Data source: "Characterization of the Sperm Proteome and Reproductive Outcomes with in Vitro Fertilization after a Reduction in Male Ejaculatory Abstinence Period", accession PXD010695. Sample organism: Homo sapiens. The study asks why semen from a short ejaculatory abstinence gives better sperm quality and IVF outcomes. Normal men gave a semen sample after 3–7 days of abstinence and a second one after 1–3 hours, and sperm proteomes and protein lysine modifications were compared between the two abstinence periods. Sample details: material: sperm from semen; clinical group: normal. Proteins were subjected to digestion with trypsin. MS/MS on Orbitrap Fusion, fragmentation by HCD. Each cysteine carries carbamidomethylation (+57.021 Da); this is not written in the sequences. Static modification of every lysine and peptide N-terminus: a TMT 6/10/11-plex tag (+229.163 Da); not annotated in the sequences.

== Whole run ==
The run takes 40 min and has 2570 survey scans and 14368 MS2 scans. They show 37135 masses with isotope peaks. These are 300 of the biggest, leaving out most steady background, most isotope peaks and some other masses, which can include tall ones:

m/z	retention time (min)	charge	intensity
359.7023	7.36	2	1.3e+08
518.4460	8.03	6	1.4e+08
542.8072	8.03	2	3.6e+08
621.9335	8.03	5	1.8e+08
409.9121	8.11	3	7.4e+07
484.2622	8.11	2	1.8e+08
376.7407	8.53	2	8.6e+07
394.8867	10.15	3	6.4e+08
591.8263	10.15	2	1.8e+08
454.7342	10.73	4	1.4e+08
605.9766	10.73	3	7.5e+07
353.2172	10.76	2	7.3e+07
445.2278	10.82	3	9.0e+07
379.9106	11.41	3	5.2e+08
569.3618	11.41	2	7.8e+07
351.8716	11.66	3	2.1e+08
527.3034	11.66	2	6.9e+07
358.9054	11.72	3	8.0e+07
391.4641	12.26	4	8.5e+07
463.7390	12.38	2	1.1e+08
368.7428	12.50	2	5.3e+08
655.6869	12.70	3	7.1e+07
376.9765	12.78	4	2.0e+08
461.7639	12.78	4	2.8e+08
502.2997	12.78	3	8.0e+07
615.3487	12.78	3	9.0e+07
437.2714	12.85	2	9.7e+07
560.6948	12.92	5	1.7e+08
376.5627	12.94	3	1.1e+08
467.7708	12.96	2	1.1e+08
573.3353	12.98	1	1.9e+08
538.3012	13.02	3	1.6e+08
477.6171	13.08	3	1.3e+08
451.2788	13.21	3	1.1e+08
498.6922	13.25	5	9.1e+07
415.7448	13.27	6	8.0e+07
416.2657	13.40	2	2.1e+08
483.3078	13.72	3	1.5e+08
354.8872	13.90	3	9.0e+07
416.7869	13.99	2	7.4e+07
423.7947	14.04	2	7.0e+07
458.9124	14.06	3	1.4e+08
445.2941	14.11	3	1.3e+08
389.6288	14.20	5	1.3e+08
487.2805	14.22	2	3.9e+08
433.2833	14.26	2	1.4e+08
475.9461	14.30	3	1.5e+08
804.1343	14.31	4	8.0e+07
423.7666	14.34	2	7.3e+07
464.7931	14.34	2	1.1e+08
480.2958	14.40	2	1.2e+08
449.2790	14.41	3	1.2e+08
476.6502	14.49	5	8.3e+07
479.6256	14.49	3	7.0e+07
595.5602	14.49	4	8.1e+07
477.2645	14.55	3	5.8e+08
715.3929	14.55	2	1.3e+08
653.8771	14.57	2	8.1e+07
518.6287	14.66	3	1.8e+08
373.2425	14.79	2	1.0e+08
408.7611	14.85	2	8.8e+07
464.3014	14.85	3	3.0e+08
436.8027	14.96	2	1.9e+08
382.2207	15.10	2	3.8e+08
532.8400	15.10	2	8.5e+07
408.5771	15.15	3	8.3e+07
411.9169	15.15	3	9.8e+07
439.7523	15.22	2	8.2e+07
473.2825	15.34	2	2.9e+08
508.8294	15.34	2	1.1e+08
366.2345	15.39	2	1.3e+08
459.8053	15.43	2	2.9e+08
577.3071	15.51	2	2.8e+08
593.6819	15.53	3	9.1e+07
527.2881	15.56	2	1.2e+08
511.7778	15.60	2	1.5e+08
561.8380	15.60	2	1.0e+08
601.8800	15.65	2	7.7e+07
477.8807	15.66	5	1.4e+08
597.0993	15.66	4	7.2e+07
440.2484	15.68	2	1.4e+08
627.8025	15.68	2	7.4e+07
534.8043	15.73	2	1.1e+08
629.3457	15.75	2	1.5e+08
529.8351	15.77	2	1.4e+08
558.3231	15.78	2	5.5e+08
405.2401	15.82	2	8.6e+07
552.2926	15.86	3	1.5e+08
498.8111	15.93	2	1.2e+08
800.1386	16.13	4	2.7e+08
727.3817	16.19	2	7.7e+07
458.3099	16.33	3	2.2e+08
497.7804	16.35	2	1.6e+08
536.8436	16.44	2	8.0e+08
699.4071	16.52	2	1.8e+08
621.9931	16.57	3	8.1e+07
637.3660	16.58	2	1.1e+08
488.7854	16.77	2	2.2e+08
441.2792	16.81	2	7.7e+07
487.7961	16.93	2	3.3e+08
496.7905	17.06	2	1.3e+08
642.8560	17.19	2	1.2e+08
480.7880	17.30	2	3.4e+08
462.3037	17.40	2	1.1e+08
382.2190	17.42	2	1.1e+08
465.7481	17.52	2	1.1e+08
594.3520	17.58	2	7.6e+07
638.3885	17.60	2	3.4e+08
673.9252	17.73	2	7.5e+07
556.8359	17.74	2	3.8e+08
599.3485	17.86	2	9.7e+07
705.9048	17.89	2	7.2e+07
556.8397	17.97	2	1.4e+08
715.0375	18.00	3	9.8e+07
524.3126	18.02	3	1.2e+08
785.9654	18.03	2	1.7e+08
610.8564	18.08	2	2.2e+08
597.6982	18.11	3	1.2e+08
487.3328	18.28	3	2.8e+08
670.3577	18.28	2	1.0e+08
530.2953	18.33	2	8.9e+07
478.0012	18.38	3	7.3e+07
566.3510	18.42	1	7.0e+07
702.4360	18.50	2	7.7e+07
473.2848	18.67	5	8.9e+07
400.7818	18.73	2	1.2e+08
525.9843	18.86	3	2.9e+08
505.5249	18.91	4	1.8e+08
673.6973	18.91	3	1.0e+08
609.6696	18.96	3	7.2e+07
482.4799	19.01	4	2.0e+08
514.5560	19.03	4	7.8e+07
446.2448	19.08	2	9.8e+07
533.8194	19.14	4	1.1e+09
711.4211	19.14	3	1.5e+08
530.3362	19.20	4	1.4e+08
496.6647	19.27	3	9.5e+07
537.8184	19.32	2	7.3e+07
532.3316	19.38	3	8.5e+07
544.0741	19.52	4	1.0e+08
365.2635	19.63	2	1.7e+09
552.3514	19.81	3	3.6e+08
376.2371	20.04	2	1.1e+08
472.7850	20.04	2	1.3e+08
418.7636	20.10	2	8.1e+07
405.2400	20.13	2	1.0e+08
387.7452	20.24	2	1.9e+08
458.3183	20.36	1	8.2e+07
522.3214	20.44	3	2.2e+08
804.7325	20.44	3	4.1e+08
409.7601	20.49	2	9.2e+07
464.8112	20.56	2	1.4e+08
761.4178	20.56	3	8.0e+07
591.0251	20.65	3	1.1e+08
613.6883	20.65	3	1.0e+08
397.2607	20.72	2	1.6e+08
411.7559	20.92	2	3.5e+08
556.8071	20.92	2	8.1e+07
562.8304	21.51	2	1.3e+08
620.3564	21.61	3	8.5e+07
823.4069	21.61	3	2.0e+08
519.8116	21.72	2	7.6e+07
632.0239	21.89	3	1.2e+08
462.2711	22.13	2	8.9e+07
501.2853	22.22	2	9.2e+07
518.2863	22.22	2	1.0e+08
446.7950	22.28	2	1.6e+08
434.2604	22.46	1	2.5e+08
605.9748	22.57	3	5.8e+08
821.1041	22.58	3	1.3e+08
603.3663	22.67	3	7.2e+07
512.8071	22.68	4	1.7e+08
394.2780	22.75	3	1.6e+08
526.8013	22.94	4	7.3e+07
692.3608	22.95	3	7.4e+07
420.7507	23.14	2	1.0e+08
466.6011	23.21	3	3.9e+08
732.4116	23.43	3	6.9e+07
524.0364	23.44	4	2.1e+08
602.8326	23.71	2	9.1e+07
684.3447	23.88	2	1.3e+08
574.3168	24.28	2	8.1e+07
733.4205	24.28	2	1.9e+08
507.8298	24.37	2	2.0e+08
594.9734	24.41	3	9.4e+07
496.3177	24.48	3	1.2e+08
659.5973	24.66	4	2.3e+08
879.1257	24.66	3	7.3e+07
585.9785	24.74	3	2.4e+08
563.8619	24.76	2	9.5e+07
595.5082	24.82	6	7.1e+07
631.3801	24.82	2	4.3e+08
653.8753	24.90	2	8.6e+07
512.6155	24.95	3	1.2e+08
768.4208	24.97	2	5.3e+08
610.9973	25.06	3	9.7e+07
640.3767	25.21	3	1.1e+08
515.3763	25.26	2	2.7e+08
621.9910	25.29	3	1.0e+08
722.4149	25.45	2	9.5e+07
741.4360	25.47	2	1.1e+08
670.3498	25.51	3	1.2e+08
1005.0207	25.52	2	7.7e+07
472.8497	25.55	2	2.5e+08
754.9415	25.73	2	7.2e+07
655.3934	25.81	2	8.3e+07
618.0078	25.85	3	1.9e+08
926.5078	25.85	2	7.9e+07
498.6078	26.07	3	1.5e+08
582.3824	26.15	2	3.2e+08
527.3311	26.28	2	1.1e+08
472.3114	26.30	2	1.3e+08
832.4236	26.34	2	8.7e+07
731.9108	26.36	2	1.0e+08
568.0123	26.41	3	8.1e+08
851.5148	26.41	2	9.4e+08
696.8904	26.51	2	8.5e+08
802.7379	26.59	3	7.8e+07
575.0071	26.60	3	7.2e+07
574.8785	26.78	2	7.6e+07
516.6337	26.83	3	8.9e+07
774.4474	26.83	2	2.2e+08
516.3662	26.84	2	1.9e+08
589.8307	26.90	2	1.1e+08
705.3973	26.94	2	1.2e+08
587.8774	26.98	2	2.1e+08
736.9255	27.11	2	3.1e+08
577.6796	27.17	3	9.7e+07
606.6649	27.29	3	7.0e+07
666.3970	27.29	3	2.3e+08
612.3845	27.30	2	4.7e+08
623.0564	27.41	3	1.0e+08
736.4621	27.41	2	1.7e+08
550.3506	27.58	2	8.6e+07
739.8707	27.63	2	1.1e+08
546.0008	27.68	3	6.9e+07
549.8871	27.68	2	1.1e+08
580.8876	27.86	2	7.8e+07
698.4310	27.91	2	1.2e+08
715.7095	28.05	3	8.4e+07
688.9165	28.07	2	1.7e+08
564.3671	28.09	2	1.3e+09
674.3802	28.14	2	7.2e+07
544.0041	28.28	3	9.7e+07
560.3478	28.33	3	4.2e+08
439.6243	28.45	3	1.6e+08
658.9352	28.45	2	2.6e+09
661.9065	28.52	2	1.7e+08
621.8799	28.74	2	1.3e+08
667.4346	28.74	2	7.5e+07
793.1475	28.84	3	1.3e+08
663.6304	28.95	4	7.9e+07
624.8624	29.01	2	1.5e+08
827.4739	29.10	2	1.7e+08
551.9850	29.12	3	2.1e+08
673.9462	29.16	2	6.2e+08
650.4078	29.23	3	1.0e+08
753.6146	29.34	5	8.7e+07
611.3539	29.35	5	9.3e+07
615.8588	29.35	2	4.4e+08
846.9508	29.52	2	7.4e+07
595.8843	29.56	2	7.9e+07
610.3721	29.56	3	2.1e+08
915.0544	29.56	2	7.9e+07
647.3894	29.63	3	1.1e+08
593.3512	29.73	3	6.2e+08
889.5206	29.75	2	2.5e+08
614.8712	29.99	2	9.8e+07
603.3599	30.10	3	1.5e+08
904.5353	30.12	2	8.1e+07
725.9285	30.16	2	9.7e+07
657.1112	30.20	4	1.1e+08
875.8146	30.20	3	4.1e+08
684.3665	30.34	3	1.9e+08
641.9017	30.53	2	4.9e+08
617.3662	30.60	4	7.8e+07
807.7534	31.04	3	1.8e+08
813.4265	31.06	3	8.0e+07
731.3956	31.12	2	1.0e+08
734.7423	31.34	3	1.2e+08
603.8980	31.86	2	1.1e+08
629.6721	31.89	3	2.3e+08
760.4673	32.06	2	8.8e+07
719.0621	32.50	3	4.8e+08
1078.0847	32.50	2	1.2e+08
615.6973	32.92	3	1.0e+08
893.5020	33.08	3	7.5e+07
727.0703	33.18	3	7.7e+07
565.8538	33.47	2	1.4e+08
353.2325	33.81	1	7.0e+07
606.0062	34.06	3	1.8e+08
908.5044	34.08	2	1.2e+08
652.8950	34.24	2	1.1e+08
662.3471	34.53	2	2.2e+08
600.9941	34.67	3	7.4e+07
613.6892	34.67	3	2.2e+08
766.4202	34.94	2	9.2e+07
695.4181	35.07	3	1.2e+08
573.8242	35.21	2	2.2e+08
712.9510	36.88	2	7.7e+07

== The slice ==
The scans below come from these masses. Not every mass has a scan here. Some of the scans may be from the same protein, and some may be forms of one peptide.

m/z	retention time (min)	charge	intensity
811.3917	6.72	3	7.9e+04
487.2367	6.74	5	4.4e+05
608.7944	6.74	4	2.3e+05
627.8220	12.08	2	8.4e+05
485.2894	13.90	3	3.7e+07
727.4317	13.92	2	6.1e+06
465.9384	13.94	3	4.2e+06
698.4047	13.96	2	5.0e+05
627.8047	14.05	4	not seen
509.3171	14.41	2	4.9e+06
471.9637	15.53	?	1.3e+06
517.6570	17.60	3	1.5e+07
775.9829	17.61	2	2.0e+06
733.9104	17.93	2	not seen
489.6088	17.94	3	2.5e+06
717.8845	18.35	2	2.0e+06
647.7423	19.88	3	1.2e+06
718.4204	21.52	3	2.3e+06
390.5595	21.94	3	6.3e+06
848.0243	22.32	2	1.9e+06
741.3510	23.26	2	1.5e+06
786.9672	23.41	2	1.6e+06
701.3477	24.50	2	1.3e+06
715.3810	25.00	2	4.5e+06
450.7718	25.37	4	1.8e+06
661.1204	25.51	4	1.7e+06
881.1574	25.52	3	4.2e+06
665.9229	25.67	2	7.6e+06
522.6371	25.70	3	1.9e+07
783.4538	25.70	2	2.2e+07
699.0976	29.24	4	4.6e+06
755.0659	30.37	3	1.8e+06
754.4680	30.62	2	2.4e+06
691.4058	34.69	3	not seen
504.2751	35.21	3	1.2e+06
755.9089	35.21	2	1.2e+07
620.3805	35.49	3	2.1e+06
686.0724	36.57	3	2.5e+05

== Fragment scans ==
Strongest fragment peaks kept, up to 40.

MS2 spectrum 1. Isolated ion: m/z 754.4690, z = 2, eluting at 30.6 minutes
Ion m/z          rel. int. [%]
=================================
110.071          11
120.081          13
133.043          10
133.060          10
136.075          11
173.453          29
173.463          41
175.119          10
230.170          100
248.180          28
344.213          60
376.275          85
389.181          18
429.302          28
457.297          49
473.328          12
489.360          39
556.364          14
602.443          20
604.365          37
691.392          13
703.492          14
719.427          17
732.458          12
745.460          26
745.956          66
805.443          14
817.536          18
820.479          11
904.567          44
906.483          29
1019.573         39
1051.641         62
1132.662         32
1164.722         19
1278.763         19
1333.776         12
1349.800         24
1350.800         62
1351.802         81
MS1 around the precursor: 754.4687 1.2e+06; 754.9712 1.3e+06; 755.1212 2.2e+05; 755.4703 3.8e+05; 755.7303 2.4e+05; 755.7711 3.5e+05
Peak annotations: y1+ +K (376.275), y2+ +L (489.360), y3+ +L (602.443), y4+ +T (703.492), y5+ +N (817.536), y6+ +S (904.567), y7+ +F (1051.641), y8+ +I (1164.722), b1+ +N (344.213), b2+ +I (457.297), b3+ +F (604.365), b4+ +S (691.392), b5+ +N (805.443), b6+ +T (906.483), b7+ +L (1019.573), b8+ +L (1132.662), a2+ (429.302), precursor-H2O++ (745.460), precursor-NH3++ (745.956), immonium F (120.081), intact tag (230.170)
Rank 1: NIFSNTLLK
Assignment confidence: secure
Close rivals: nothing close

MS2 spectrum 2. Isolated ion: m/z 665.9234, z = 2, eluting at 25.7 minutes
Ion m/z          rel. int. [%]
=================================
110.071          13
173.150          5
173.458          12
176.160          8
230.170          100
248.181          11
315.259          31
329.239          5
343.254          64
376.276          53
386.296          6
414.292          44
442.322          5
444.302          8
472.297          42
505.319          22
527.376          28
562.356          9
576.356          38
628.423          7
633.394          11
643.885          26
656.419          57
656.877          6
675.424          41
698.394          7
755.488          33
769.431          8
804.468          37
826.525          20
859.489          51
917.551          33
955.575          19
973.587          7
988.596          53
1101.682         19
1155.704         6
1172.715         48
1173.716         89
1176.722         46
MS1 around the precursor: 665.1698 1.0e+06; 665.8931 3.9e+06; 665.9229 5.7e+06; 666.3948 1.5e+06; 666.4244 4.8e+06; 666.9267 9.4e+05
Peak annotations: y1+ +K (376.276), y2+ +E (505.319), y3+ +A (576.356), y4+ +V (675.424), y5+ +E (804.468), y6+ +L (917.551), y7+ +A (988.596), b1+ +L (343.254), b2+ +A (414.292), b3+ +L (527.376), b4+ +E (656.419), b5+ +V (755.488), b6+ +A (826.525), b7+ +E (955.575), a1+ (315.259), a2+ (386.296), a4+ (628.423), intact tag (230.170)
Rank 1: LALEVAEK
Assignment confidence: secure
Close rivals: nothing close

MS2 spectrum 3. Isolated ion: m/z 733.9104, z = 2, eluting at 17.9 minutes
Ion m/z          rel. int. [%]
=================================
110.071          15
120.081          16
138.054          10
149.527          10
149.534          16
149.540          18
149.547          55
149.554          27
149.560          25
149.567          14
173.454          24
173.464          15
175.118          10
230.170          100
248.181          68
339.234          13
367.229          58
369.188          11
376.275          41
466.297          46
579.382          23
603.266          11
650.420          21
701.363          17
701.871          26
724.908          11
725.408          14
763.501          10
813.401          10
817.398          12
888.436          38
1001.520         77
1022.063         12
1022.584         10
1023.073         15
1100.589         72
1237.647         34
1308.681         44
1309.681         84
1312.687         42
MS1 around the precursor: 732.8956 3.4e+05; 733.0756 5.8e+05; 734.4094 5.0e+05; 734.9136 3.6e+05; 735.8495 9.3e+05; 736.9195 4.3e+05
Peak annotations: y1+ +R (175.118), y6+ (603.266), y8+ +LT (817.398), y9+ +A (888.436), y10+ +L (1001.520), y11+ +V (1100.589), b1+ +H (367.229), b2+ +V (466.297), b3+ +L (579.382), b4+ +A (650.420), b5+ +L (763.501), y4-NH3+ (369.188), a1+ (339.234), precursor-H2O++ (724.908), immonium H (110.071), intact tag (230.170), precursor-H2O++ 13C (725.408)
Rank 1: HVLALTGCGPGR
Assignment confidence: secure
Close rivals: nothing close

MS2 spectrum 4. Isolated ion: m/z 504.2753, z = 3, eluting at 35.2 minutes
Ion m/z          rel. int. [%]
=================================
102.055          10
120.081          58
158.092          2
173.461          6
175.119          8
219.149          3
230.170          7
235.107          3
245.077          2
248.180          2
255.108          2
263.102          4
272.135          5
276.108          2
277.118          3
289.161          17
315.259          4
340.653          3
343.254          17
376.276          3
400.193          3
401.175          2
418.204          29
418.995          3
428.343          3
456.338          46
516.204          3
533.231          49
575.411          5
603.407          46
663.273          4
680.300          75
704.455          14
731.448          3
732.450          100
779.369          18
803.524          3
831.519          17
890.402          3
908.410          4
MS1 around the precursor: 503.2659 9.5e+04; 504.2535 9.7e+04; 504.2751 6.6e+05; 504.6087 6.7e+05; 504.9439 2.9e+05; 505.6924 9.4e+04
Peak annotations: y1+ +R (175.119), y2+ +N (289.161), y3+ +E (418.204), y4+ +D (533.231), y5+ +F (680.300), y5++ (340.653), y6+ +V (779.369), y7+ +E (908.410), b1+ +L (343.254), b2+ +L (456.338), b3+ +F (603.407), b4+ +E (732.450), b5+ +V (831.519), y1-NH3+ (158.092), y2-NH3+ (272.135), y3-H2O+ (400.193), y3-NH3+ (401.175), y4-NH3+ (516.204), y5-NH3+ (663.273), y7-H2O+ (890.402), a1+ (315.259), a2+ (428.343), a3+ (575.411), a4+ (704.455), a5+ (803.524), internal FD-CO (235.107), internal DE (245.077), internal FD (263.102), internal FE (277.118), immonium E (102.055), immonium F (120.081), intact tag (230.170)
Rank 1: LLFEVFDENR
Assignment confidence: secure
Close rivals: nothing close

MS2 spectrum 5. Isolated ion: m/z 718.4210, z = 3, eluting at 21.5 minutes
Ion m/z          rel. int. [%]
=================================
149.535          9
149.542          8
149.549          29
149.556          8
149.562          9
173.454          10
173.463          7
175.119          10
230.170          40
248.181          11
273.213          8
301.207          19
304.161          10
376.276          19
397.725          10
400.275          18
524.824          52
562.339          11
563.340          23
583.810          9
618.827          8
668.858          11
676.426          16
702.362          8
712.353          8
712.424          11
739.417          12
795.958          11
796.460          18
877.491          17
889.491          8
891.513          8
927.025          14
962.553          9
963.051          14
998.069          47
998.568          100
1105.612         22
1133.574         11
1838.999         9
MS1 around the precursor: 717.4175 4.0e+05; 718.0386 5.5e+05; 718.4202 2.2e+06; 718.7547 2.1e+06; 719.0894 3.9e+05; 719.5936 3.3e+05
Peak annotations: y1+ +K (376.276), y3+ +GE (562.339), y5++ +KE (524.824), y9++ (739.417), y10++ +I (795.958), y11++ +Y (877.491), y12++ +V (927.025), b1+ +A (301.207), b2+ +V (400.275), b3+ +Y (563.340), b4+ +I (676.426), b8+ (1105.612), b10++ +KE (796.460), b12++ +GE (889.491), a1+ (273.213), intact tag (230.170)
Rank 1: AVYISVQDKEGEK
Assignment confidence: secure
Close rivals: nothing close

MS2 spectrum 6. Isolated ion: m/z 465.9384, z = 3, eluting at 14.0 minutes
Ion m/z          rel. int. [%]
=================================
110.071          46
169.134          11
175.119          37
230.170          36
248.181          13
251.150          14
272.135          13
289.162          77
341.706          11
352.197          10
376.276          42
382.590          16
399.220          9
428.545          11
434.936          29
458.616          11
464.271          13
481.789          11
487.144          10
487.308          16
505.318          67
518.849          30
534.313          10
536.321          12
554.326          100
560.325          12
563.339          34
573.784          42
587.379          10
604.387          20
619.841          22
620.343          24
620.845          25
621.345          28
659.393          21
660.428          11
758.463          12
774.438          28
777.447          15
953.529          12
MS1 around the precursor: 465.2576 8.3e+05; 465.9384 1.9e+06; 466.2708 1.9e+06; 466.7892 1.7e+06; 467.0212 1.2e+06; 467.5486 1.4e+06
Peak annotations: y1+ +R (175.119), y2+ +N (289.162), b5++ (554.326), y2-NH3+ (272.135), intact tag (230.170)
Rank 1: EIYKDNR
Assignment confidence: favoured
Close rivals: nothing close

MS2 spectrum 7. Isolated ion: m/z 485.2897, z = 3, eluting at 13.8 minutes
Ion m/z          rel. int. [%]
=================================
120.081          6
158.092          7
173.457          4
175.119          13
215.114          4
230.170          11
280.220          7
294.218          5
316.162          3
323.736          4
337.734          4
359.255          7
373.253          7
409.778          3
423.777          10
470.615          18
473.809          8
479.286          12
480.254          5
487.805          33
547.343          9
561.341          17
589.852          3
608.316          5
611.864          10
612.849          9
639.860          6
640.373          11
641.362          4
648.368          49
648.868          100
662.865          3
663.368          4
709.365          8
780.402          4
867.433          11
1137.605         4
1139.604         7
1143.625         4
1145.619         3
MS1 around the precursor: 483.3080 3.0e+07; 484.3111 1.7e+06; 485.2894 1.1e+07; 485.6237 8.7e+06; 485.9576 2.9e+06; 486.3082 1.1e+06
Peak annotations: y1+ +R (175.119), y4+ +FTG (480.254), y5+ +Q (608.316), y6+ +T (709.365), y7+ +A (780.402), y8+ +S (867.433), b1++ +K (294.218), b2++ +S (337.734), b3++ +A (373.253), b4++ +T (423.777), b5++ +Q (487.805), b6++ +F (561.341), b7++ +T (611.864), b8++ +G (640.373), y1-NH3+ (158.092), y2-NH3+ (215.114), y3-NH3+ (316.162), precursor-H2O+++ (479.286), immonium F (120.081), intact tag (230.170)
Rank 1: KSATQFTGR
Assignment confidence: secure
Close rivals: nothing close

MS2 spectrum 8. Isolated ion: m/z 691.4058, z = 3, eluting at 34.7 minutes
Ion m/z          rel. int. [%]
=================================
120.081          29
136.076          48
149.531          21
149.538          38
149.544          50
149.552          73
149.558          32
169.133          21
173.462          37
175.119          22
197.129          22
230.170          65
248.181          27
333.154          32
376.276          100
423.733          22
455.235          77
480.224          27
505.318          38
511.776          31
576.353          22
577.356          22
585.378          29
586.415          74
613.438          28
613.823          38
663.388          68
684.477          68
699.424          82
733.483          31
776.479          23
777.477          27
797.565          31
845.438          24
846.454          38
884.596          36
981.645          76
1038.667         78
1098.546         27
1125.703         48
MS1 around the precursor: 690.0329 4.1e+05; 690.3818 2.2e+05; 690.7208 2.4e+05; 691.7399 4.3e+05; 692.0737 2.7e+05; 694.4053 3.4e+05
Peak annotations: y1+ +R (175.119), y5+ (613.438), y6+ +A (684.477), y7+ +L (797.565), y8+ +S (884.596), y9+ +P (981.645), y10+ +G (1038.667), y11+ +S (1125.703), b3+ +LIE (585.378), b4+ +N (699.424), b5+ +M[Oxidation] (846.454), intact tag (230.170)
Rank 1: LIENM[Oxidation]TSGPSLALVLLR
Assignment confidence: secure
Close rivals: nothing close

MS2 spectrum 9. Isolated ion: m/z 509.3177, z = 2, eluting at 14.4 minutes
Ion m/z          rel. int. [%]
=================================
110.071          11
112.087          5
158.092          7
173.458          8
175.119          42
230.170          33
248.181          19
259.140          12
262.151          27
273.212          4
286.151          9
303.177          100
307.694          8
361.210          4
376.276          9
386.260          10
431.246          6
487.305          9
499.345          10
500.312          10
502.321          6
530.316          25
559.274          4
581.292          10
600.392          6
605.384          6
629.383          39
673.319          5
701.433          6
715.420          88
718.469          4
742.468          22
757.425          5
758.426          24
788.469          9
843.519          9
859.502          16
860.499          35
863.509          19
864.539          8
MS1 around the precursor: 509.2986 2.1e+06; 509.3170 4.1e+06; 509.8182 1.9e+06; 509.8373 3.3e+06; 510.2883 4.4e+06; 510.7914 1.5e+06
Peak annotations: y1+ +R (175.119), y6+ (701.433), b2+ +SN (431.246), b3+ +V (530.316), b4+ +V (629.383), b5+ +I (742.468), b6+ +T (843.519), y1-NH3+ (158.092), y2-NH3+ (259.140), a3+ (502.321), precursor-H2O++ (500.312), immonium R-NH3 (112.087), intact tag (230.170)
Rank 1: SNVVITR
Assignment confidence: secure
Close rivals: nothing close

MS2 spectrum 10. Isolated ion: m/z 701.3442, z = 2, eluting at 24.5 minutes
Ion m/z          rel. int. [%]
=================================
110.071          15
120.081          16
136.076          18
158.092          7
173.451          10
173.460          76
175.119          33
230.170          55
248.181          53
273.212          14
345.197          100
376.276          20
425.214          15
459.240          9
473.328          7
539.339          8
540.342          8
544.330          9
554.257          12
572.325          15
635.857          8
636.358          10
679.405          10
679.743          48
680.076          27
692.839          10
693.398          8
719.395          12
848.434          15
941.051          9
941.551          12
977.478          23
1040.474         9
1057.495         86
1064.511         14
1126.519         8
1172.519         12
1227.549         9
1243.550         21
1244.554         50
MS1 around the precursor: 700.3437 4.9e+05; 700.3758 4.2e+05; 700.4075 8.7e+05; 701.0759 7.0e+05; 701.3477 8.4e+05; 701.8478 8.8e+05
Peak annotations: y1+ +R (175.119), y3+ +SY (425.214), y4+ +E (554.257), y8+ (1057.495), b1+ +N[Deamidated] (345.197), b2+ +N (459.240), b3+ +I (572.325), b4+ +F (719.395), b5+ +E (848.434), b6+ +E (977.478), b7+ +S (1064.511), y1-NH3+ (158.092), y8-NH3+ (1040.474), a3+ (544.330), precursor-NH3++ (692.839), immonium F (120.081), immonium Y (136.076), intact tag (230.170)
Rank 1: N[Deamidated]NIFEESYR
Assignment confidence: secure
Close rivals: nothing close

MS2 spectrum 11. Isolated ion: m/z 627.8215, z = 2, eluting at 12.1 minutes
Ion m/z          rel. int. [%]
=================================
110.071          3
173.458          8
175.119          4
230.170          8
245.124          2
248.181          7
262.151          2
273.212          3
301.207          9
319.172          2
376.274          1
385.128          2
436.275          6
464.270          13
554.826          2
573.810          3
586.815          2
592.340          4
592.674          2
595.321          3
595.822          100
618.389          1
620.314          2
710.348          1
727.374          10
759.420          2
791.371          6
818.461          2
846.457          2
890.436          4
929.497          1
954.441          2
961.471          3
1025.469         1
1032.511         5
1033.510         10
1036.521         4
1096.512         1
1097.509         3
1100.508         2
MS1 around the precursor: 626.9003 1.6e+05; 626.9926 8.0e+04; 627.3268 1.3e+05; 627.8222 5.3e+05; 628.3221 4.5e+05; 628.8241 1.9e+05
Peak annotations: y1+ +R (175.119), y2+ +S (262.151), y7+ (791.371), y8+ +Y (954.441), b1+ +A (301.207), b2+ +Y (464.270), b5+ +PPT (759.420), b6+ +S (846.457), y2-NH3+ (245.124), y7-CH4SO+ (727.374), y8-CH4SO+ (890.436), b7-CH4SO+ (929.497), a1+ (273.212), a2+ (436.275), a6+ (818.461), precursor-CH4SO++ (595.822), intact tag (230.170)
Rank 1: AYPPTSM[Oxidation]SR
Assignment confidence: secure
Close rivals: nothing close

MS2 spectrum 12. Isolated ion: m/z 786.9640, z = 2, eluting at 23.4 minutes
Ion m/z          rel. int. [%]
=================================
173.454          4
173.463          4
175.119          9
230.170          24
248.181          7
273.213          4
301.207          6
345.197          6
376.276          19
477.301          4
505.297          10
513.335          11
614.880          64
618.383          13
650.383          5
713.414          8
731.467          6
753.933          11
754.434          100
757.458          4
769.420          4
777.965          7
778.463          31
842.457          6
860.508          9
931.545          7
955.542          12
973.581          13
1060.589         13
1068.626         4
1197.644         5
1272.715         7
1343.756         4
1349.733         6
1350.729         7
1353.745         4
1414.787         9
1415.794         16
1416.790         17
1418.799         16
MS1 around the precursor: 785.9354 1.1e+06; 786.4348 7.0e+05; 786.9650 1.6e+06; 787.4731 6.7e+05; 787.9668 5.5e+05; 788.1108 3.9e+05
Peak annotations: y1+ +K (376.276), y2+ +H (513.335), y4+ +AE (713.414), y5+ +E (842.457), y6+ +I (955.542), y7+ +I (1068.626), y9+ +GF (1272.715), b1+ +A (301.207), b3+ +GF (505.297), b4+ +I (618.383), b5+ +I (731.467), b6+ +E (860.508), b7+ +A (931.545), b8+ +E (1060.589), b9+ +H (1197.644), a1+ (273.213), a3+ (477.301), intact tag (230.170)
Rank 1: AGFIIEAEHK
Assignment confidence: secure
Close rivals: nothing close

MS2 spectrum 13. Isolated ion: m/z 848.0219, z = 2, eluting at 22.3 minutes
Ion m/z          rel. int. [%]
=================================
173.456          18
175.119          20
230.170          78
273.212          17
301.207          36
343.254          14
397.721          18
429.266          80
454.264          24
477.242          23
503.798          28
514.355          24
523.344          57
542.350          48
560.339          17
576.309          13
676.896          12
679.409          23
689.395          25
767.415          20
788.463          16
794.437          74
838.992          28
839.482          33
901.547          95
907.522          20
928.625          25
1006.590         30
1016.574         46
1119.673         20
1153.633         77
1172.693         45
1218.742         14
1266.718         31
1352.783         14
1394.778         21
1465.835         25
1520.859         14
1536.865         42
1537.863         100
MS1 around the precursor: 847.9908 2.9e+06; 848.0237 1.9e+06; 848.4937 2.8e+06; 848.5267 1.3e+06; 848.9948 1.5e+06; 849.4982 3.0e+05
Peak annotations: y2+ +FK (523.344), y4+ +ED (767.415), y7+ +IKD (1352.783), y7++ (676.896), b1+ +I (343.254), b4+ +IKD (928.625), b6+ +ED (1172.693), intact tag (230.170)
Rank 1: IIKDEDFK
Assignment confidence: probable
Close rivals: nothing close

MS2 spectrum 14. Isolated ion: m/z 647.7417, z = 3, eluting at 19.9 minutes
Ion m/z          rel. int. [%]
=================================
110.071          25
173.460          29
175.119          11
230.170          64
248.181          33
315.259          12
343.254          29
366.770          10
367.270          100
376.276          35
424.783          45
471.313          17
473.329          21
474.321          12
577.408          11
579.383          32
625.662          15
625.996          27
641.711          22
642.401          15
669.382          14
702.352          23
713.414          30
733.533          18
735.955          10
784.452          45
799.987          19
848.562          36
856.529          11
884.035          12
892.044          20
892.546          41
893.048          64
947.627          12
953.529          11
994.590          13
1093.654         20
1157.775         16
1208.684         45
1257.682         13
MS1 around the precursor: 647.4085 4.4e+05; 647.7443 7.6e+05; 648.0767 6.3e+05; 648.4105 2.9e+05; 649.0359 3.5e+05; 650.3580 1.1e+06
Peak annotations: y1+ +K (376.276), y2+ +K (733.533), y2++ (367.270), y3+ +N[Deamidated] (848.562), y3++ (424.783), y4+ +V (947.627), y4++ (474.321), y6+ +PL (1157.775), y6++ (579.383), y10++ (735.955), y11++ +Q (799.987), b1+ +I (343.254), b2+ +Q (471.313), b5+ +GAN (713.414), b6+ +A (784.452), b8+ +PL (994.590), b9+ +V (1093.654), b10+ +N[Deamidated] (1208.684), a1+ (315.259), intact tag (230.170)
Rank 1: IQGANAPLVN[Deamidated]KK
Assignment confidence: secure
Close rivals: nothing close

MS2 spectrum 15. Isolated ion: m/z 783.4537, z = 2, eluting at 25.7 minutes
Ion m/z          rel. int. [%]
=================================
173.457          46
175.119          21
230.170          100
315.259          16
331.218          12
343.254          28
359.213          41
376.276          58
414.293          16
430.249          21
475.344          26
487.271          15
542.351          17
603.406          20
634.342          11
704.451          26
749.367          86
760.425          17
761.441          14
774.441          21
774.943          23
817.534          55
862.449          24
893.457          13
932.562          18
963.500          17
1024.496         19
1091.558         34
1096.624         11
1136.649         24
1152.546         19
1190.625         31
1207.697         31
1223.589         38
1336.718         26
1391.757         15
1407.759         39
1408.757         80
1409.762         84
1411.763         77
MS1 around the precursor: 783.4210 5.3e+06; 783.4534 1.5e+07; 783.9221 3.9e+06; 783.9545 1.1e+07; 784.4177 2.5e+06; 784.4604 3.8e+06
Peak annotations: y1+ +K (376.276), y2+ +V (475.344), y3+ +Q (603.406), y4+ +T (704.451), y5+ +L (817.534), y6+ +D (932.562), y8+ +GF (1136.649), y9+ +A (1207.697), b1+ +E (359.213), b2+ +A (430.249), b3+ +G (487.271), b4+ +F (634.342), b5+ +D (749.367), b6+ +L (862.449), b7+ +T (963.500), b8+ +Q (1091.558), b9+ +V (1190.625), a1+ (331.218), precursor-H2O++ (774.441), precursor-NH3++ (774.943), intact tag (230.170)
Rank 1: EAGFDLTQVK
Assignment confidence: secure
Close rivals: nothing close
Further peaks fit a co-eluting peptide: LAQMSICSSLAR, charge 2, m/z 783.43; its peaks: y1+ (175.119), b2+ (414.293), b3+ (542.351), b5+ (760.425), y8+ (893.457), y9+ (1024.496), y10+ (1152.546), y11+ (1223.589)

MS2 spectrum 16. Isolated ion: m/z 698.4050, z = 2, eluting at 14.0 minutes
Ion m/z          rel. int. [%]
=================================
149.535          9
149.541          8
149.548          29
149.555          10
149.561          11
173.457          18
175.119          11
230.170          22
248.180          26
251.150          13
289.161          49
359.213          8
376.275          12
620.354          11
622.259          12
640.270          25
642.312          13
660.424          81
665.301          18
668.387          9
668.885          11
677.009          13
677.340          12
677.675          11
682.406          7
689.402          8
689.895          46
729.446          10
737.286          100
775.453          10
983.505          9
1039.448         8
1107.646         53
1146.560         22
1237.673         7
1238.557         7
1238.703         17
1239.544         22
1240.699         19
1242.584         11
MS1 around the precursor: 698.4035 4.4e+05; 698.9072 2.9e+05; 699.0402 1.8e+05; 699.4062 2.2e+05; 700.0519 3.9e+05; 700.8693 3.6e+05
Peak annotations: y1+ +R (175.119), y2+ +N (289.161), b1+ +E (359.213), b5+ (1107.646), precursor-H2O++ (689.402), precursor-NH3++ (689.895), intact tag (230.170)
Rank 1: EIYKDNR
Assignment confidence: probable
Close rivals: nothing close

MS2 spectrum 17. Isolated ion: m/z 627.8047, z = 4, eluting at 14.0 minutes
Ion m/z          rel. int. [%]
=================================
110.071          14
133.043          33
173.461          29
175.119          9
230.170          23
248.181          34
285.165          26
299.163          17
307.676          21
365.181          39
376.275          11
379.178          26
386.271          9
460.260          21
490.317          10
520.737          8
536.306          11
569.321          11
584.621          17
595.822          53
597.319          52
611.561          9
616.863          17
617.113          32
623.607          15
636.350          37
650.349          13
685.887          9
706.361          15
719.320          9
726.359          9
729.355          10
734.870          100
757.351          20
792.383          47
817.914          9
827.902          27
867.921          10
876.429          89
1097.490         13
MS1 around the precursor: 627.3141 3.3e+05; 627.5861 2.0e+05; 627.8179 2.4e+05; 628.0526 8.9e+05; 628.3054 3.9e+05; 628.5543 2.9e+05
Peak annotations: y1+ +R (175.119), y11++ (706.361), y12++ +G (734.870), y13++ +D (792.383), y14++ +A (827.902), y15++ +P (876.429), y15+++ (584.621), b2+ +ET (460.260), b3+ +H (597.319), b3++ (299.163), b4+ +C (757.351), b4++ (379.178), b7++ +PAD (520.737), b8+ +G (1097.490), y12-NH3++ (726.359), y15-NH3++ (867.921), a3+ (569.321), a4+ (729.355), internal QR (285.165), immonium H (110.071), immonium C(cam) (133.043), intact tag (230.170)
Rank 1: ETHCPADGPEQCELVQRPR
Assignment confidence: probable
Close rivals: nothing close

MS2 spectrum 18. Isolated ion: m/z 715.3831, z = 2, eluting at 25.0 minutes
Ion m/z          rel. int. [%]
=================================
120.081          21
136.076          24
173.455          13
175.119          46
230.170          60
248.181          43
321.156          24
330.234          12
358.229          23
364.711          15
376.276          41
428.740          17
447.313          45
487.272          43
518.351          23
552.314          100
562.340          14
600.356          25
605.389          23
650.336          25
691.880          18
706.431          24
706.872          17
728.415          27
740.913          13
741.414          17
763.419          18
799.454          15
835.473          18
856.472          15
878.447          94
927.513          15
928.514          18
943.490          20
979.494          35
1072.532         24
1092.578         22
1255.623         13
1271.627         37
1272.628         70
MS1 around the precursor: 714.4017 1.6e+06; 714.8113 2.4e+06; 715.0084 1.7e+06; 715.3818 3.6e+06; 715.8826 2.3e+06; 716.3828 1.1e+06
Peak annotations: y1+ +R (175.119), y4+ +TLY (552.314), y7+ +YLD (943.490), y8+ +E (1072.532), b1+ +Q (358.229), b2+ +E (487.272), b3+ +Y (650.336), b4+ +L (763.419), b5+ +D (878.447), b6+ +T (979.494), b7+ +L (1092.578), y2-NH3+ (321.156), a1+ (330.234), precursor-NH3++ (706.872), immonium Y (136.076), intact tag (230.170)
Rank 1: QEYLDTLYR
Assignment confidence: secure
Close rivals: nothing close

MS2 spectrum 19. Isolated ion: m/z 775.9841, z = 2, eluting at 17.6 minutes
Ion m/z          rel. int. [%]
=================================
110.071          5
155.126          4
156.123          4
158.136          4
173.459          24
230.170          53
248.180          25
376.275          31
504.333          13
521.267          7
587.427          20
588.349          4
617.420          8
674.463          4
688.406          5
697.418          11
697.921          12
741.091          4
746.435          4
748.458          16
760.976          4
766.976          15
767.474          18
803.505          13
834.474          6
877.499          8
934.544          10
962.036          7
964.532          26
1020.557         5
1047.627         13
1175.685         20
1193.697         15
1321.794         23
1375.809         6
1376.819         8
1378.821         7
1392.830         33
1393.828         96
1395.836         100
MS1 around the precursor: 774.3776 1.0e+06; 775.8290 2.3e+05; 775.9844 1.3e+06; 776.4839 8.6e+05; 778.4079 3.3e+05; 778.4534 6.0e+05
Peak annotations: y1+ +K (376.275), y2+ +Q (504.333), y3+ +L (617.420), y4+ +M (748.458), y5+ +E (877.499), y6+ +S (964.532), b1+ +K (587.427), b2+ +S (674.463), b3+ +E (803.505), b4+ +M (934.544), b5+ +L (1047.627), b6+ +Q (1175.685), b6++ (588.349), precursor-H2O++ (766.976), precursor-NH3++ (767.474), intact tag (230.170)
Rank 1: KSEMLQK
Assignment confidence: secure
Close rivals: nothing close

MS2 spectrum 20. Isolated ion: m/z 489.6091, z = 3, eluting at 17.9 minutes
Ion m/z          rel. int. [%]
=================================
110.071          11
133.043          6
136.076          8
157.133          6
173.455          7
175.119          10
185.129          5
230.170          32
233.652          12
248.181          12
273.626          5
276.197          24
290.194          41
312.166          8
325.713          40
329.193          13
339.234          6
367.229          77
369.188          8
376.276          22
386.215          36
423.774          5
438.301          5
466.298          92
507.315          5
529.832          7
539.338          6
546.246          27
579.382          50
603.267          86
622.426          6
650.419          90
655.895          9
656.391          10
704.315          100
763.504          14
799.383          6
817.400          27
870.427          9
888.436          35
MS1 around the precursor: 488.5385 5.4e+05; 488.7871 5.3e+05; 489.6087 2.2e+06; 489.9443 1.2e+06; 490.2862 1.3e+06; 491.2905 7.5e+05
Same neutral mass as scan 3, in a different charge state and at about the same time. The peaks in common include that scan's b2+, b3+, b4+, b5+, y1+, y6+, y8+ and y9+.
Peak annotations: y1+ +R (175.119), y3+ +PG (329.193), y4+ +G (386.215), y5+ +C (546.246), y5++ (273.626), y6+ +G (603.267), y7+ +T (704.315), y8+ +L (817.400), y9+ +A (888.436), b1+ +H (367.229), b2+ +V (466.298), b2++ (233.652), b3+ +L (579.382), b3++ (290.194), b4+ +A (650.419), b4++ (325.713), b5+ +L (763.504), y3-NH3+ (312.166), y4-NH3+ (369.188), y8-H2O+ (799.383), y9-H2O+ (870.427), b6-H2O++ (423.774), a1+ (339.234), a2+ (438.301), a4+ (622.426), internal LA-CO (157.133), internal LA (185.129), immonium H (110.071), immonium C(cam) (133.043), intact tag (230.170)
Rank 1: HVLALTGCGPGR
Assignment confidence: secure
Close rivals: nothing close

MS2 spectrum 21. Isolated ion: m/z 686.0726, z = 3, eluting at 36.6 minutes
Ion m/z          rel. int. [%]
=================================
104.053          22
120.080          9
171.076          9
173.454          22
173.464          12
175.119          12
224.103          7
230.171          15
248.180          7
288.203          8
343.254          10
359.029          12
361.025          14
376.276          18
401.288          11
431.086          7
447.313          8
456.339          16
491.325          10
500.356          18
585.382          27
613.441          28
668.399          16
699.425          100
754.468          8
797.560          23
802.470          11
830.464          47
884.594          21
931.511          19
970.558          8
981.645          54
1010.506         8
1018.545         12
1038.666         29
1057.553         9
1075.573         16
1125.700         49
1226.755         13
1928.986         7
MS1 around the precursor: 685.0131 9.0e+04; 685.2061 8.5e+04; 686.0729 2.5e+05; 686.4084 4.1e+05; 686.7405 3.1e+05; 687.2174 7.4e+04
Compared with scan 8, this peptide measures about 16.00 Da lighter. The peaks in common include that scan's b4+, y1+, y5+, y7+, y8+, y9+, y10+ and y11+. Moved by the same mass: that scan's b5+ to 830.464.
Peak annotations: y1+ +R (175.119), y2+ +L (288.203), y3+ +L (401.288), y4+ +V (500.356), y5+ +L (613.441), y7+ +LA (797.560), y8+ +S (884.594), y9+ +P (981.645), y9++ (491.325), y10+ +G (1038.666), y11+ +S (1125.700), y12+ +T (1226.755), b1+ +L (343.254), b2+ +I (456.339), b3+ +E (585.382), b4+ +N (699.425), b5+ +M (830.464), b6+ +T (931.511), b7+ +S (1018.545), b8+ +G (1075.573), b8-H2O+ (1057.553), a5+ (802.470), immonium M (104.053), intact tag (230.171)
Rank 1: LIENMTSGPSLALVLLR
Assignment confidence: secure
Close rivals: nothing close

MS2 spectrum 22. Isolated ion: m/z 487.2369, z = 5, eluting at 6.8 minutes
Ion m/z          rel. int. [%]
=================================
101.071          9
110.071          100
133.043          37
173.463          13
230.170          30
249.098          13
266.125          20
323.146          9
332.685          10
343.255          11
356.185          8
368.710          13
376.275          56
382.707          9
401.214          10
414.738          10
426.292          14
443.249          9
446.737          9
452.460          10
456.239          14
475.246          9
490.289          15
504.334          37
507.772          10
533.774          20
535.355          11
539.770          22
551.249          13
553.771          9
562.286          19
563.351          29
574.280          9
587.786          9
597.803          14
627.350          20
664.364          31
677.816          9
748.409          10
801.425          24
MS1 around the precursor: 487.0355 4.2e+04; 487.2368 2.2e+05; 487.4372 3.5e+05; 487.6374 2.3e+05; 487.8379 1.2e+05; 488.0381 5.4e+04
Peak annotations: y1+ +K (376.275), y2+ +Q (504.334), y3+ +C (664.364), y3++ (332.685), y4+ +H (801.425), y4++ (401.214), y6++ +HQ (533.774), y6+++ (356.185), y7++ +G (562.286), y8++ +A (597.803), y9++ +C (677.816), b1+ +L (343.255), b2+ +M[Oxidation] (490.289), b3+ +H (627.350), b4++ +H (382.707), b5++ +Q (446.737), b6++ +G (475.246), b7++ +E (539.770), y7-NH3++ (553.771), b2-CH4SO+ (426.292), b3-CH4SO+ (563.351), internal HQ (266.125), internal HQG (323.146), immonium Q (101.071), immonium H (110.071), immonium C(cam) (133.043), intact tag (230.170)
Rank 1: LM[Oxidation]HHQGECAGHQHCQK
Assignment confidence: secure
Close rivals: nothing close

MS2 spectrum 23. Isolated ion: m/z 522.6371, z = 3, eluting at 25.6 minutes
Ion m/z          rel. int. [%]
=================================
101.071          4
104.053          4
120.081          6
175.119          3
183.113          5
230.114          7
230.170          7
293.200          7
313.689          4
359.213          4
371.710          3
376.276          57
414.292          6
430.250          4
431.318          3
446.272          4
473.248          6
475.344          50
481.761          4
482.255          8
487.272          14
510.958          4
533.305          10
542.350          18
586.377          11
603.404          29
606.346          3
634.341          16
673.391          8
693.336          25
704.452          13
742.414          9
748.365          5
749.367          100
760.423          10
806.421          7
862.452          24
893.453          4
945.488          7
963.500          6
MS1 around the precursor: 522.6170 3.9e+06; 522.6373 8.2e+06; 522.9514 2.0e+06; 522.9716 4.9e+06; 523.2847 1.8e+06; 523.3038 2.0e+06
Same neutral mass as scan 15, in a different charge state and at about the same time. Shared peaks include scan 15's b4+, b5+, b6+, b7+, y1+, y2+, y3+ and y4+.
Peak annotations: y1+ +K (376.276), y2+ +V (475.344), y3+ +Q (603.404), y4+ +T (704.452), b1+ +E (359.213), b2+ +A (430.250), b3+ +G (487.272), b4+ +F (634.341), b5+ +D (749.367), b6+ +L (862.452), b7+ +T (963.500), y3-NH3+ (586.377), b7-H2O+ (945.488), a4+ (606.346), internal TQ (230.114), immonium Q (101.071), immonium F (120.081), intact tag (230.170)
Rank 1: EAGFDLTQVK
Assignment confidence: secure
Close rivals: nothing close
Further peaks fit a co-eluting peptide: LAQMSICSSLAR, charge 3, m/z 522.62; its peaks: y1+ (175.119), b2+ (414.292), y4+ (446.272), y5+ (533.305), b3+ (542.350), b4+ (673.391), y6+ (693.336), b5+ (760.423), y7+ (806.421), y8+ (893.453)

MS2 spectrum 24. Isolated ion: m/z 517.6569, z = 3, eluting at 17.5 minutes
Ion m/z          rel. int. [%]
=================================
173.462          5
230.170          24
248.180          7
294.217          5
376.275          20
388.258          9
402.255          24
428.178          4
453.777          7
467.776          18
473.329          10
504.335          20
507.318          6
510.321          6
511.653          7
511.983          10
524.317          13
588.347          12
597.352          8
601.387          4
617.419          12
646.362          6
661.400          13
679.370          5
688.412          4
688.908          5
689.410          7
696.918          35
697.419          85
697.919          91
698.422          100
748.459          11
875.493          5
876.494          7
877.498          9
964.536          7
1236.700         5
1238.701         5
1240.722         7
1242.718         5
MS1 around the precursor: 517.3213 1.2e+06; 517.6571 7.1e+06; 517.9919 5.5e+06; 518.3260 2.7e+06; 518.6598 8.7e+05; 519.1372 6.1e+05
Same neutral mass as scan 19, at another charge and at about the same time. Shared peaks include that scan's b6++, y1+, y2+, y3+, y4+, y5+ and y6+.
Peak annotations: y1+ +K (376.275), y2+ +Q (504.335), y3+ +L (617.419), y4+ +M (748.459), y5+ +E (877.498), y6+ +S (964.536), b1++ +K (294.217), b3++ +SE (402.255), b4++ +M (467.776), b5++ +L (524.317), b6++ +Q (588.347), precursor-H2O+++ (511.653), precursor-NH3+++ (511.983), intact tag (230.170)
Rank 1: KSEMLQK
Assignment confidence: secure
Close rivals: nothing close

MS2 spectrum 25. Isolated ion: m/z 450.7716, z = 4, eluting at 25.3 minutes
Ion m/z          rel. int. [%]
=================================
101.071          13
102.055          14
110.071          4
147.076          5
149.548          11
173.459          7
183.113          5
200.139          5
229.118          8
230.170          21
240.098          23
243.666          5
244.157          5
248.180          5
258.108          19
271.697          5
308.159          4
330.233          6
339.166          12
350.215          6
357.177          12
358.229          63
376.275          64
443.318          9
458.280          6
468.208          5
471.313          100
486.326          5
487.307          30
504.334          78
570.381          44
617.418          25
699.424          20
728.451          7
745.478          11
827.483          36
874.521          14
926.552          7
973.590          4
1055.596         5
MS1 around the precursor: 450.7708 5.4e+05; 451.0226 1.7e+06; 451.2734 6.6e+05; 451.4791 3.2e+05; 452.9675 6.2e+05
Peak annotations: y1+ +K (376.275), y2+ +Q (504.334), y3+ +I (617.418), y4+ +Q (745.478), y5+ +E (874.521), y6+ +V (973.590), b1+ +Q (358.229), b2+ +L (471.313), b3+ +V (570.381), b4+ +E (699.424), b5+ +Q (827.483), b6+ +V (926.552), b7+ +E (1055.596), y2-H2O+ (486.326), y2-NH3++ (244.157), y4-NH3+ (728.451), a1+ (330.233), a2+ (443.318), internal VE (229.118), internal EQ-H2O (240.098), internal EQ (258.108), internal VEQ-H2O (339.166), internal VEQ (357.177), immonium Q (101.071), immonium E (102.055), intact tag (230.170)
Rank 1: QLVEQVEQIQK
Assignment confidence: secure
Close rivals: nothing close

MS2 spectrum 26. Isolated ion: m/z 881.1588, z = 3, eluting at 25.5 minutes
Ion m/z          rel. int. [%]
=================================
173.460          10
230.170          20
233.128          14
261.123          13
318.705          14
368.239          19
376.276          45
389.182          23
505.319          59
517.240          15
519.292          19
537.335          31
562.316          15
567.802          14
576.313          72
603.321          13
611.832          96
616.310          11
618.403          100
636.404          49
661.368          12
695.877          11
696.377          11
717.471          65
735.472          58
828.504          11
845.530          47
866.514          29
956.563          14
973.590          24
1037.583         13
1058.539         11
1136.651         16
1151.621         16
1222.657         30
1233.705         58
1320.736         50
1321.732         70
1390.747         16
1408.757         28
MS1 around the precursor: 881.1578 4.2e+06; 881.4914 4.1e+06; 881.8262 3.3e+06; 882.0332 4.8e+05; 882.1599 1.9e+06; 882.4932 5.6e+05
Peak annotations: y1+ +K (376.276), y2+ +E (505.319), y3+ +I (618.403), y4+ +V (717.471), y5+ +Q (845.530), y6+ +Q (973.590), y7+ +Y (1136.651), y8+ +P (1233.705), y9+ +S (1320.736), b3+ +LGH (537.335), b4+ +V (636.404), b4++ (318.705), b5+ +V (735.472), b5++ (368.239), b6+ +M (866.514), b8+ +GN (1037.583), b8++ (519.292), b9+ +N (1151.621), b9++ (576.313), b10+ +A (1222.657), b10++ (611.832), b11+ +V (1321.732), b11++ (661.368), b12+ +S (1408.757), y5-NH3+ (828.504), y6-NH3+ (956.563), b9-NH3++ (567.802), b10-NH3++ (603.321), b12-H2O+ (1390.747), b12-H2O++ (695.877), internal PY-CO (233.128), internal PY (261.123), internal PYQ (389.182), internal PYQQ (517.240), internal PYQQV (616.310), intact tag (230.170), b12-H2O++ 13C (696.377)
Rank 1: LGHVVMGNNAVSPYQQVIEK
Assignment confidence: secure
Close rivals: nothing close

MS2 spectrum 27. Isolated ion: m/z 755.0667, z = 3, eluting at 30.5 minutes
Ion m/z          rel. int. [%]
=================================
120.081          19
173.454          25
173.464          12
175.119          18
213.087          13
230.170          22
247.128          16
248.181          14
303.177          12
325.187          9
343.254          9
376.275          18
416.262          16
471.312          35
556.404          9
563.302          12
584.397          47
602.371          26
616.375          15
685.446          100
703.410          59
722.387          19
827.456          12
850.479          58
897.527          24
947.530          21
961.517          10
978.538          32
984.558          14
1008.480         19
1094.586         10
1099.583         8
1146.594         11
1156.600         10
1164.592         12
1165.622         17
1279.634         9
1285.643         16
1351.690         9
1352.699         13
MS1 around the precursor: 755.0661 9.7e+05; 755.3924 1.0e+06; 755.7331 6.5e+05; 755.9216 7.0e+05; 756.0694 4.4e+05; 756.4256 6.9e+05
Peak annotations: y1+ +R (175.119), y2+ +Q (303.177), y3+ +I (416.262), y5+ +SL (616.375), y6+ +S (703.410), y7+ +F (850.479), y8+ +Q (978.538), y10+ +GE (1164.592), y11+ +N[Deamidated] (1279.634), b1+ +L (343.254), b2+ +Q (471.312), b3+ +I (584.397), b4+ +T (685.446), b6+ +PD (897.527), b7+ +S (984.558), b8+ +N[Deamidated] (1099.583), b9+ +G (1156.600), b10+ +E (1285.643), y8-NH3+ (961.517), y10-H2O+ (1146.594), a3+ (556.404), internal PD (213.087), immonium F (120.081), intact tag (230.170)
Rank 1: LQITPDSN[Deamidated]GEQFSSLIQR
Assignment confidence: secure
Close rivals: nothing close

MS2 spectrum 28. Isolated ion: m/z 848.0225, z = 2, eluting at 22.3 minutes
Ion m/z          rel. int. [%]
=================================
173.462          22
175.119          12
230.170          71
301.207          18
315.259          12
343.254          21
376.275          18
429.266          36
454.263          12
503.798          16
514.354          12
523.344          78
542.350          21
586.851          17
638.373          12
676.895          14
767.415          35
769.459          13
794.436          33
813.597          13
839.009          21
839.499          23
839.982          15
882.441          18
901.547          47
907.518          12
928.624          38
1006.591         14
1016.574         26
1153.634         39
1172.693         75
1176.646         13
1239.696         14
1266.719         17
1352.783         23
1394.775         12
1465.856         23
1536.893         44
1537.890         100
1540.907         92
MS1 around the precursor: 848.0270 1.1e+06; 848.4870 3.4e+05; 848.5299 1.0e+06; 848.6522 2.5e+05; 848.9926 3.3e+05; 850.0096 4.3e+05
Same precursor as scan 13 and at about the same time. Shared peaks include scan 13's b1+, b4+, b6+, y2+, y4+, y7+ and y7++.
Peak annotations: y1+ +K (376.275), y2+ +F (523.344), y3+ +D (638.373), y4+ +E (767.415), y5+ +D (882.441), y6+ +K (1239.696), y7+ +I (1352.783), y7++ (676.895), b1+ +I (343.254), b3+ +IK (813.597), b4+ +D (928.624), b6+ +ED (1172.693), b6++ (586.851), a1+ (315.259), precursor-H2O++ (839.009), precursor-NH3++ (839.499), intact tag (230.170)
Rank 1: IIKDEDFK
Assignment confidence: secure
Close rivals: nothing close

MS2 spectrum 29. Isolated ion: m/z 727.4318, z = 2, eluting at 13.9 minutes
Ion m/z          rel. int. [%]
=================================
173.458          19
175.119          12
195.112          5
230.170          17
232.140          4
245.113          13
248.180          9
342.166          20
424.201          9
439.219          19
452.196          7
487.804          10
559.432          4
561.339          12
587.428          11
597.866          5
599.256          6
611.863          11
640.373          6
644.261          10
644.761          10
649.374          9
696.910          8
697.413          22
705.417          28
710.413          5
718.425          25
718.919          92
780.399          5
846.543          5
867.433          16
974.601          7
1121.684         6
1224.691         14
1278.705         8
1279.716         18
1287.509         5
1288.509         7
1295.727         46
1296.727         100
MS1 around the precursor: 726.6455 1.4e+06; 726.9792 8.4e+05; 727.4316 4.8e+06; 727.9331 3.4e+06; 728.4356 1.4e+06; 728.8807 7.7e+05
The same neutral mass as scan 7, in a different charge state and at about the same time. The peaks in common include scan 7's b5++, b6++, b7++, b8++, y1+, y7+ and y8+.
Peak annotations: y1+ +R (175.119), y2+ +G (232.140), y7+ (780.399), y8+ +S (867.433), b1+ +K (587.428), b4+ +SAT (846.543), b5+ +Q (974.601), b5++ (487.804), b6++ +F (561.339), b7++ +T (611.863), b8++ +G (640.373), a1+ (559.432), precursor-H2O++ (718.425), precursor-NH3++ (718.919), intact tag (230.170)
Rank 1: KSATQFTGR
Assignment confidence: secure
Close rivals: nothing close

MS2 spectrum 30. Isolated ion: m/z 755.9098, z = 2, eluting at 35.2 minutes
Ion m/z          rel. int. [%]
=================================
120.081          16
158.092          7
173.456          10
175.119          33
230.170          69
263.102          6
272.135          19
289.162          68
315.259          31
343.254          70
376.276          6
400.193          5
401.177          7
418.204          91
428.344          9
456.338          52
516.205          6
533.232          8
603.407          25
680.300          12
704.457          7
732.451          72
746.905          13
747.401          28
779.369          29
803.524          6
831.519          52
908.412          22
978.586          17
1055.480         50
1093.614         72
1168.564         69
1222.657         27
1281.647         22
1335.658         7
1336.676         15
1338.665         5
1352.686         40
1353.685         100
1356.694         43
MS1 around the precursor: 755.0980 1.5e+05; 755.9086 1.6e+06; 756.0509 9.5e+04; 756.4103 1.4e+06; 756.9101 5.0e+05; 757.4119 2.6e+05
Same neutral mass as scan 4, in a different charge state and at about the same time. Shared peaks include that scan's b5+, y1+, y2+, y3+, y4+, y5+, y6+ and y7+.
Peak annotations: y1+ +R (175.119), y2+ +N (289.162), y3+ +E (418.204), y4+ +D (533.232), y5+ +F (680.300), y6+ +V (779.369), y7+ +E (908.412), y8+ +F (1055.480), y9+ +L (1168.564), b1+ +L (343.254), b2+ +L (456.338), b3+ +F (603.407), b4+ +E (732.451), b5+ +V (831.519), b6+ +F (978.586), b7+ +D (1093.614), b8+ +E (1222.657), y1-NH3+ (158.092), y2-NH3+ (272.135), y3-H2O+ (400.193), y3-NH3+ (401.177), y4-NH3+ (516.205), a1+ (315.259), a2+ (428.344), a4+ (704.457), a5+ (803.524), precursor-H2O++ (746.905), precursor-NH3++ (747.401), internal FD (263.102), immonium F (120.081), intact tag (230.170)
Rank 1: LLFEVFDENR
Assignment confidence: secure
Close rivals: nothing close

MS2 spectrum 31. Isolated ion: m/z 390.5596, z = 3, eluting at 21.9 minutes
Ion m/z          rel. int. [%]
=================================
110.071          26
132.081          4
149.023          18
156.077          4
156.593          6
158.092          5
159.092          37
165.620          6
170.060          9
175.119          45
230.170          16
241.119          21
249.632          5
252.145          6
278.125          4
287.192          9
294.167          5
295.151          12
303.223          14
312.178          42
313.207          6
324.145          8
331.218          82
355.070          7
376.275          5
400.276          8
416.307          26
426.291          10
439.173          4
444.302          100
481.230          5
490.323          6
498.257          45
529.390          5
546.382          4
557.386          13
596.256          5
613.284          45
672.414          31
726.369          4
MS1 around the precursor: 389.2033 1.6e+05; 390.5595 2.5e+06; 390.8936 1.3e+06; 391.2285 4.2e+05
Peak annotations: y1+ +R (175.119), y2+ +H (312.178), y2++ (156.593), y3+ +W (498.257), y3++ (249.632), y4+ +D (613.284), y5+ +I (726.369), b1+ +T (331.218), b2+ +L (444.302), b3+ +I (557.386), b4+ +D (672.414), y1-NH3+ (158.092), y2-H2O+ (294.167), y2-NH3+ (295.151), y3-NH3+ (481.230), y3-NH3++ (241.119), y4-NH3+ (596.256), b2-H2O+ (426.291), a1+ (303.223), a2+ (416.307), a3+ (529.390), internal WH (324.145), internal DWH (439.173), immonium H (110.071), immonium W (159.092), intact tag (230.170)
Rank 1: TLIDWHR
Assignment confidence: secure
Close rivals: nothing close

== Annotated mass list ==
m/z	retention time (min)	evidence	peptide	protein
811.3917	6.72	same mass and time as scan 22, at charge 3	LM[Oxidation]HHQGECAGHQHCQK	CAPZA3
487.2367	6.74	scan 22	LM[Oxidation]HHQGECAGHQHCQK	CAPZA3
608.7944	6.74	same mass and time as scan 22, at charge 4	LM[Oxidation]HHQGECAGHQHCQK	CAPZA3
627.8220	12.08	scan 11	AYPPTSM[Oxidation]SR	NAXE
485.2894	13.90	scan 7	KSATQFTGR	NAXE
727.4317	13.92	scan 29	KSATQFTGR	NAXE
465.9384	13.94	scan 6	EIYKDNR (uncertain)	CACNA2D2 (or a close relative), if the peptide is right
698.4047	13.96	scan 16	EIYKDNR	CACNA2D2 (or a close relative)
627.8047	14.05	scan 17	ETHCPADGPEQCELVQRPR	CACNA2D2
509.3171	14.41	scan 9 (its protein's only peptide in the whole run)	SNVVITR	KTN1 (rests on one peptide)
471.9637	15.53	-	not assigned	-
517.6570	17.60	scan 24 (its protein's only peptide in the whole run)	KSEMLQK	FMR1NB (rests on one peptide)
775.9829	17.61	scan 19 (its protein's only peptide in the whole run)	KSEMLQK	FMR1NB (rests on one peptide)
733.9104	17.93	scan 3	HVLALTGCGPGR	HGH1
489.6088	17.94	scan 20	HVLALTGCGPGR	HGH1
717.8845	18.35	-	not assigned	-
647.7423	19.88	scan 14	IQGANAPLVN[Deamidated]KK	NME8
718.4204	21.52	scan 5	AVYISVQDKEGEK	PBDC1
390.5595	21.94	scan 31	TLIDWHR	CAPZA3
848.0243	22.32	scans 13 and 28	IIKDEDFK	NME8
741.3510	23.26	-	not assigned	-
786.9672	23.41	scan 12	AGFIIEAEHK	NME8
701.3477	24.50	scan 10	N[Deamidated]NIFEESYR	NEDD4L
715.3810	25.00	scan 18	QEYLDTLYR	EIF3E
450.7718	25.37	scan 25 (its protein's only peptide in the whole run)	QLVEQVEQIQK	TMED9 (rests on one peptide)
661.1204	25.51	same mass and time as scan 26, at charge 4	LGHVVMGNNAVSPYQQVIEK	EIF3E
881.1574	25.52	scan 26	LGHVVMGNNAVSPYQQVIEK	EIF3E
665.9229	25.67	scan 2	LALEVAEK	TRAPPC4
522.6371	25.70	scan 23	EAGFDLTQVK	NME8
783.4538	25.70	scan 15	EAGFDLTQVK	NME8
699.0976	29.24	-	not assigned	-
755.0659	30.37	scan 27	LQITPDSN[Deamidated]GEQFSSLIQR	NEDD4L
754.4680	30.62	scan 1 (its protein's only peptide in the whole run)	NIFSNTLLK	WDR62 (rests on one peptide)
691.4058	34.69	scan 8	LIENM[Oxidation]TSGPSLALVLLR	NME8
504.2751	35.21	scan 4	LLFEVFDENR	NEDD4L (or a close relative)
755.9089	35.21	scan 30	LLFEVFDENR	NEDD4L (or a close relative)
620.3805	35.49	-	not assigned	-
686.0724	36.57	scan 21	LIENMTSGPSLALVLLR	NME8

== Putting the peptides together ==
- Scans 4, 10, 27 and 30: 3 peptides of E3 ubiquitin-protein ligase NEDD4-like (NEDD4L, Q96PU5). These scans cover residues 89-98, 315-332 and 625-633 of its 975 residues. 1 of the peptides could also come from a close relative.
- Scans 7, 11 and 29: 2 peptides of NAD(P)H-hydrate epimerase (NAXE, Q8NCW5). These scans cover residues 98-106 and 246-254 of its 288 residues.
- Scans 8, 12, 13, 14, 15, 21, 23 and 28: 5 peptides of Thioredoxin domain-containing protein 3 (NME8, Q8N427). These scans cover residues 98-109, 180-189, 337-344, 374-390 and 475-484 of its 588 residues.
- Scans 16 and 17: 2 peptides of Isoform 3 of Voltage-dependent calcium channel subunit alpha-2/delta-2 (CACNA2D2, Q9NY47-3). These scans cover residues 96-102 and 1067-1085 of its 1145 residues. 1 of the peptides could also come from a close relative. Scan 6 may belong here too.
- Scans 18 and 26: 2 peptides of Eukaryotic translation initiation factor 3 subunit E (EIF3E, P60228). These scans cover residues 125-133 and 388-407 of its 445 residues.
- Scans 22 and 31: 2 peptides of F-actin-capping protein subunit alpha-3 (CAPZA3, Q96KX2). These scans cover residues 43-58 and 265-271 of its 299 residues.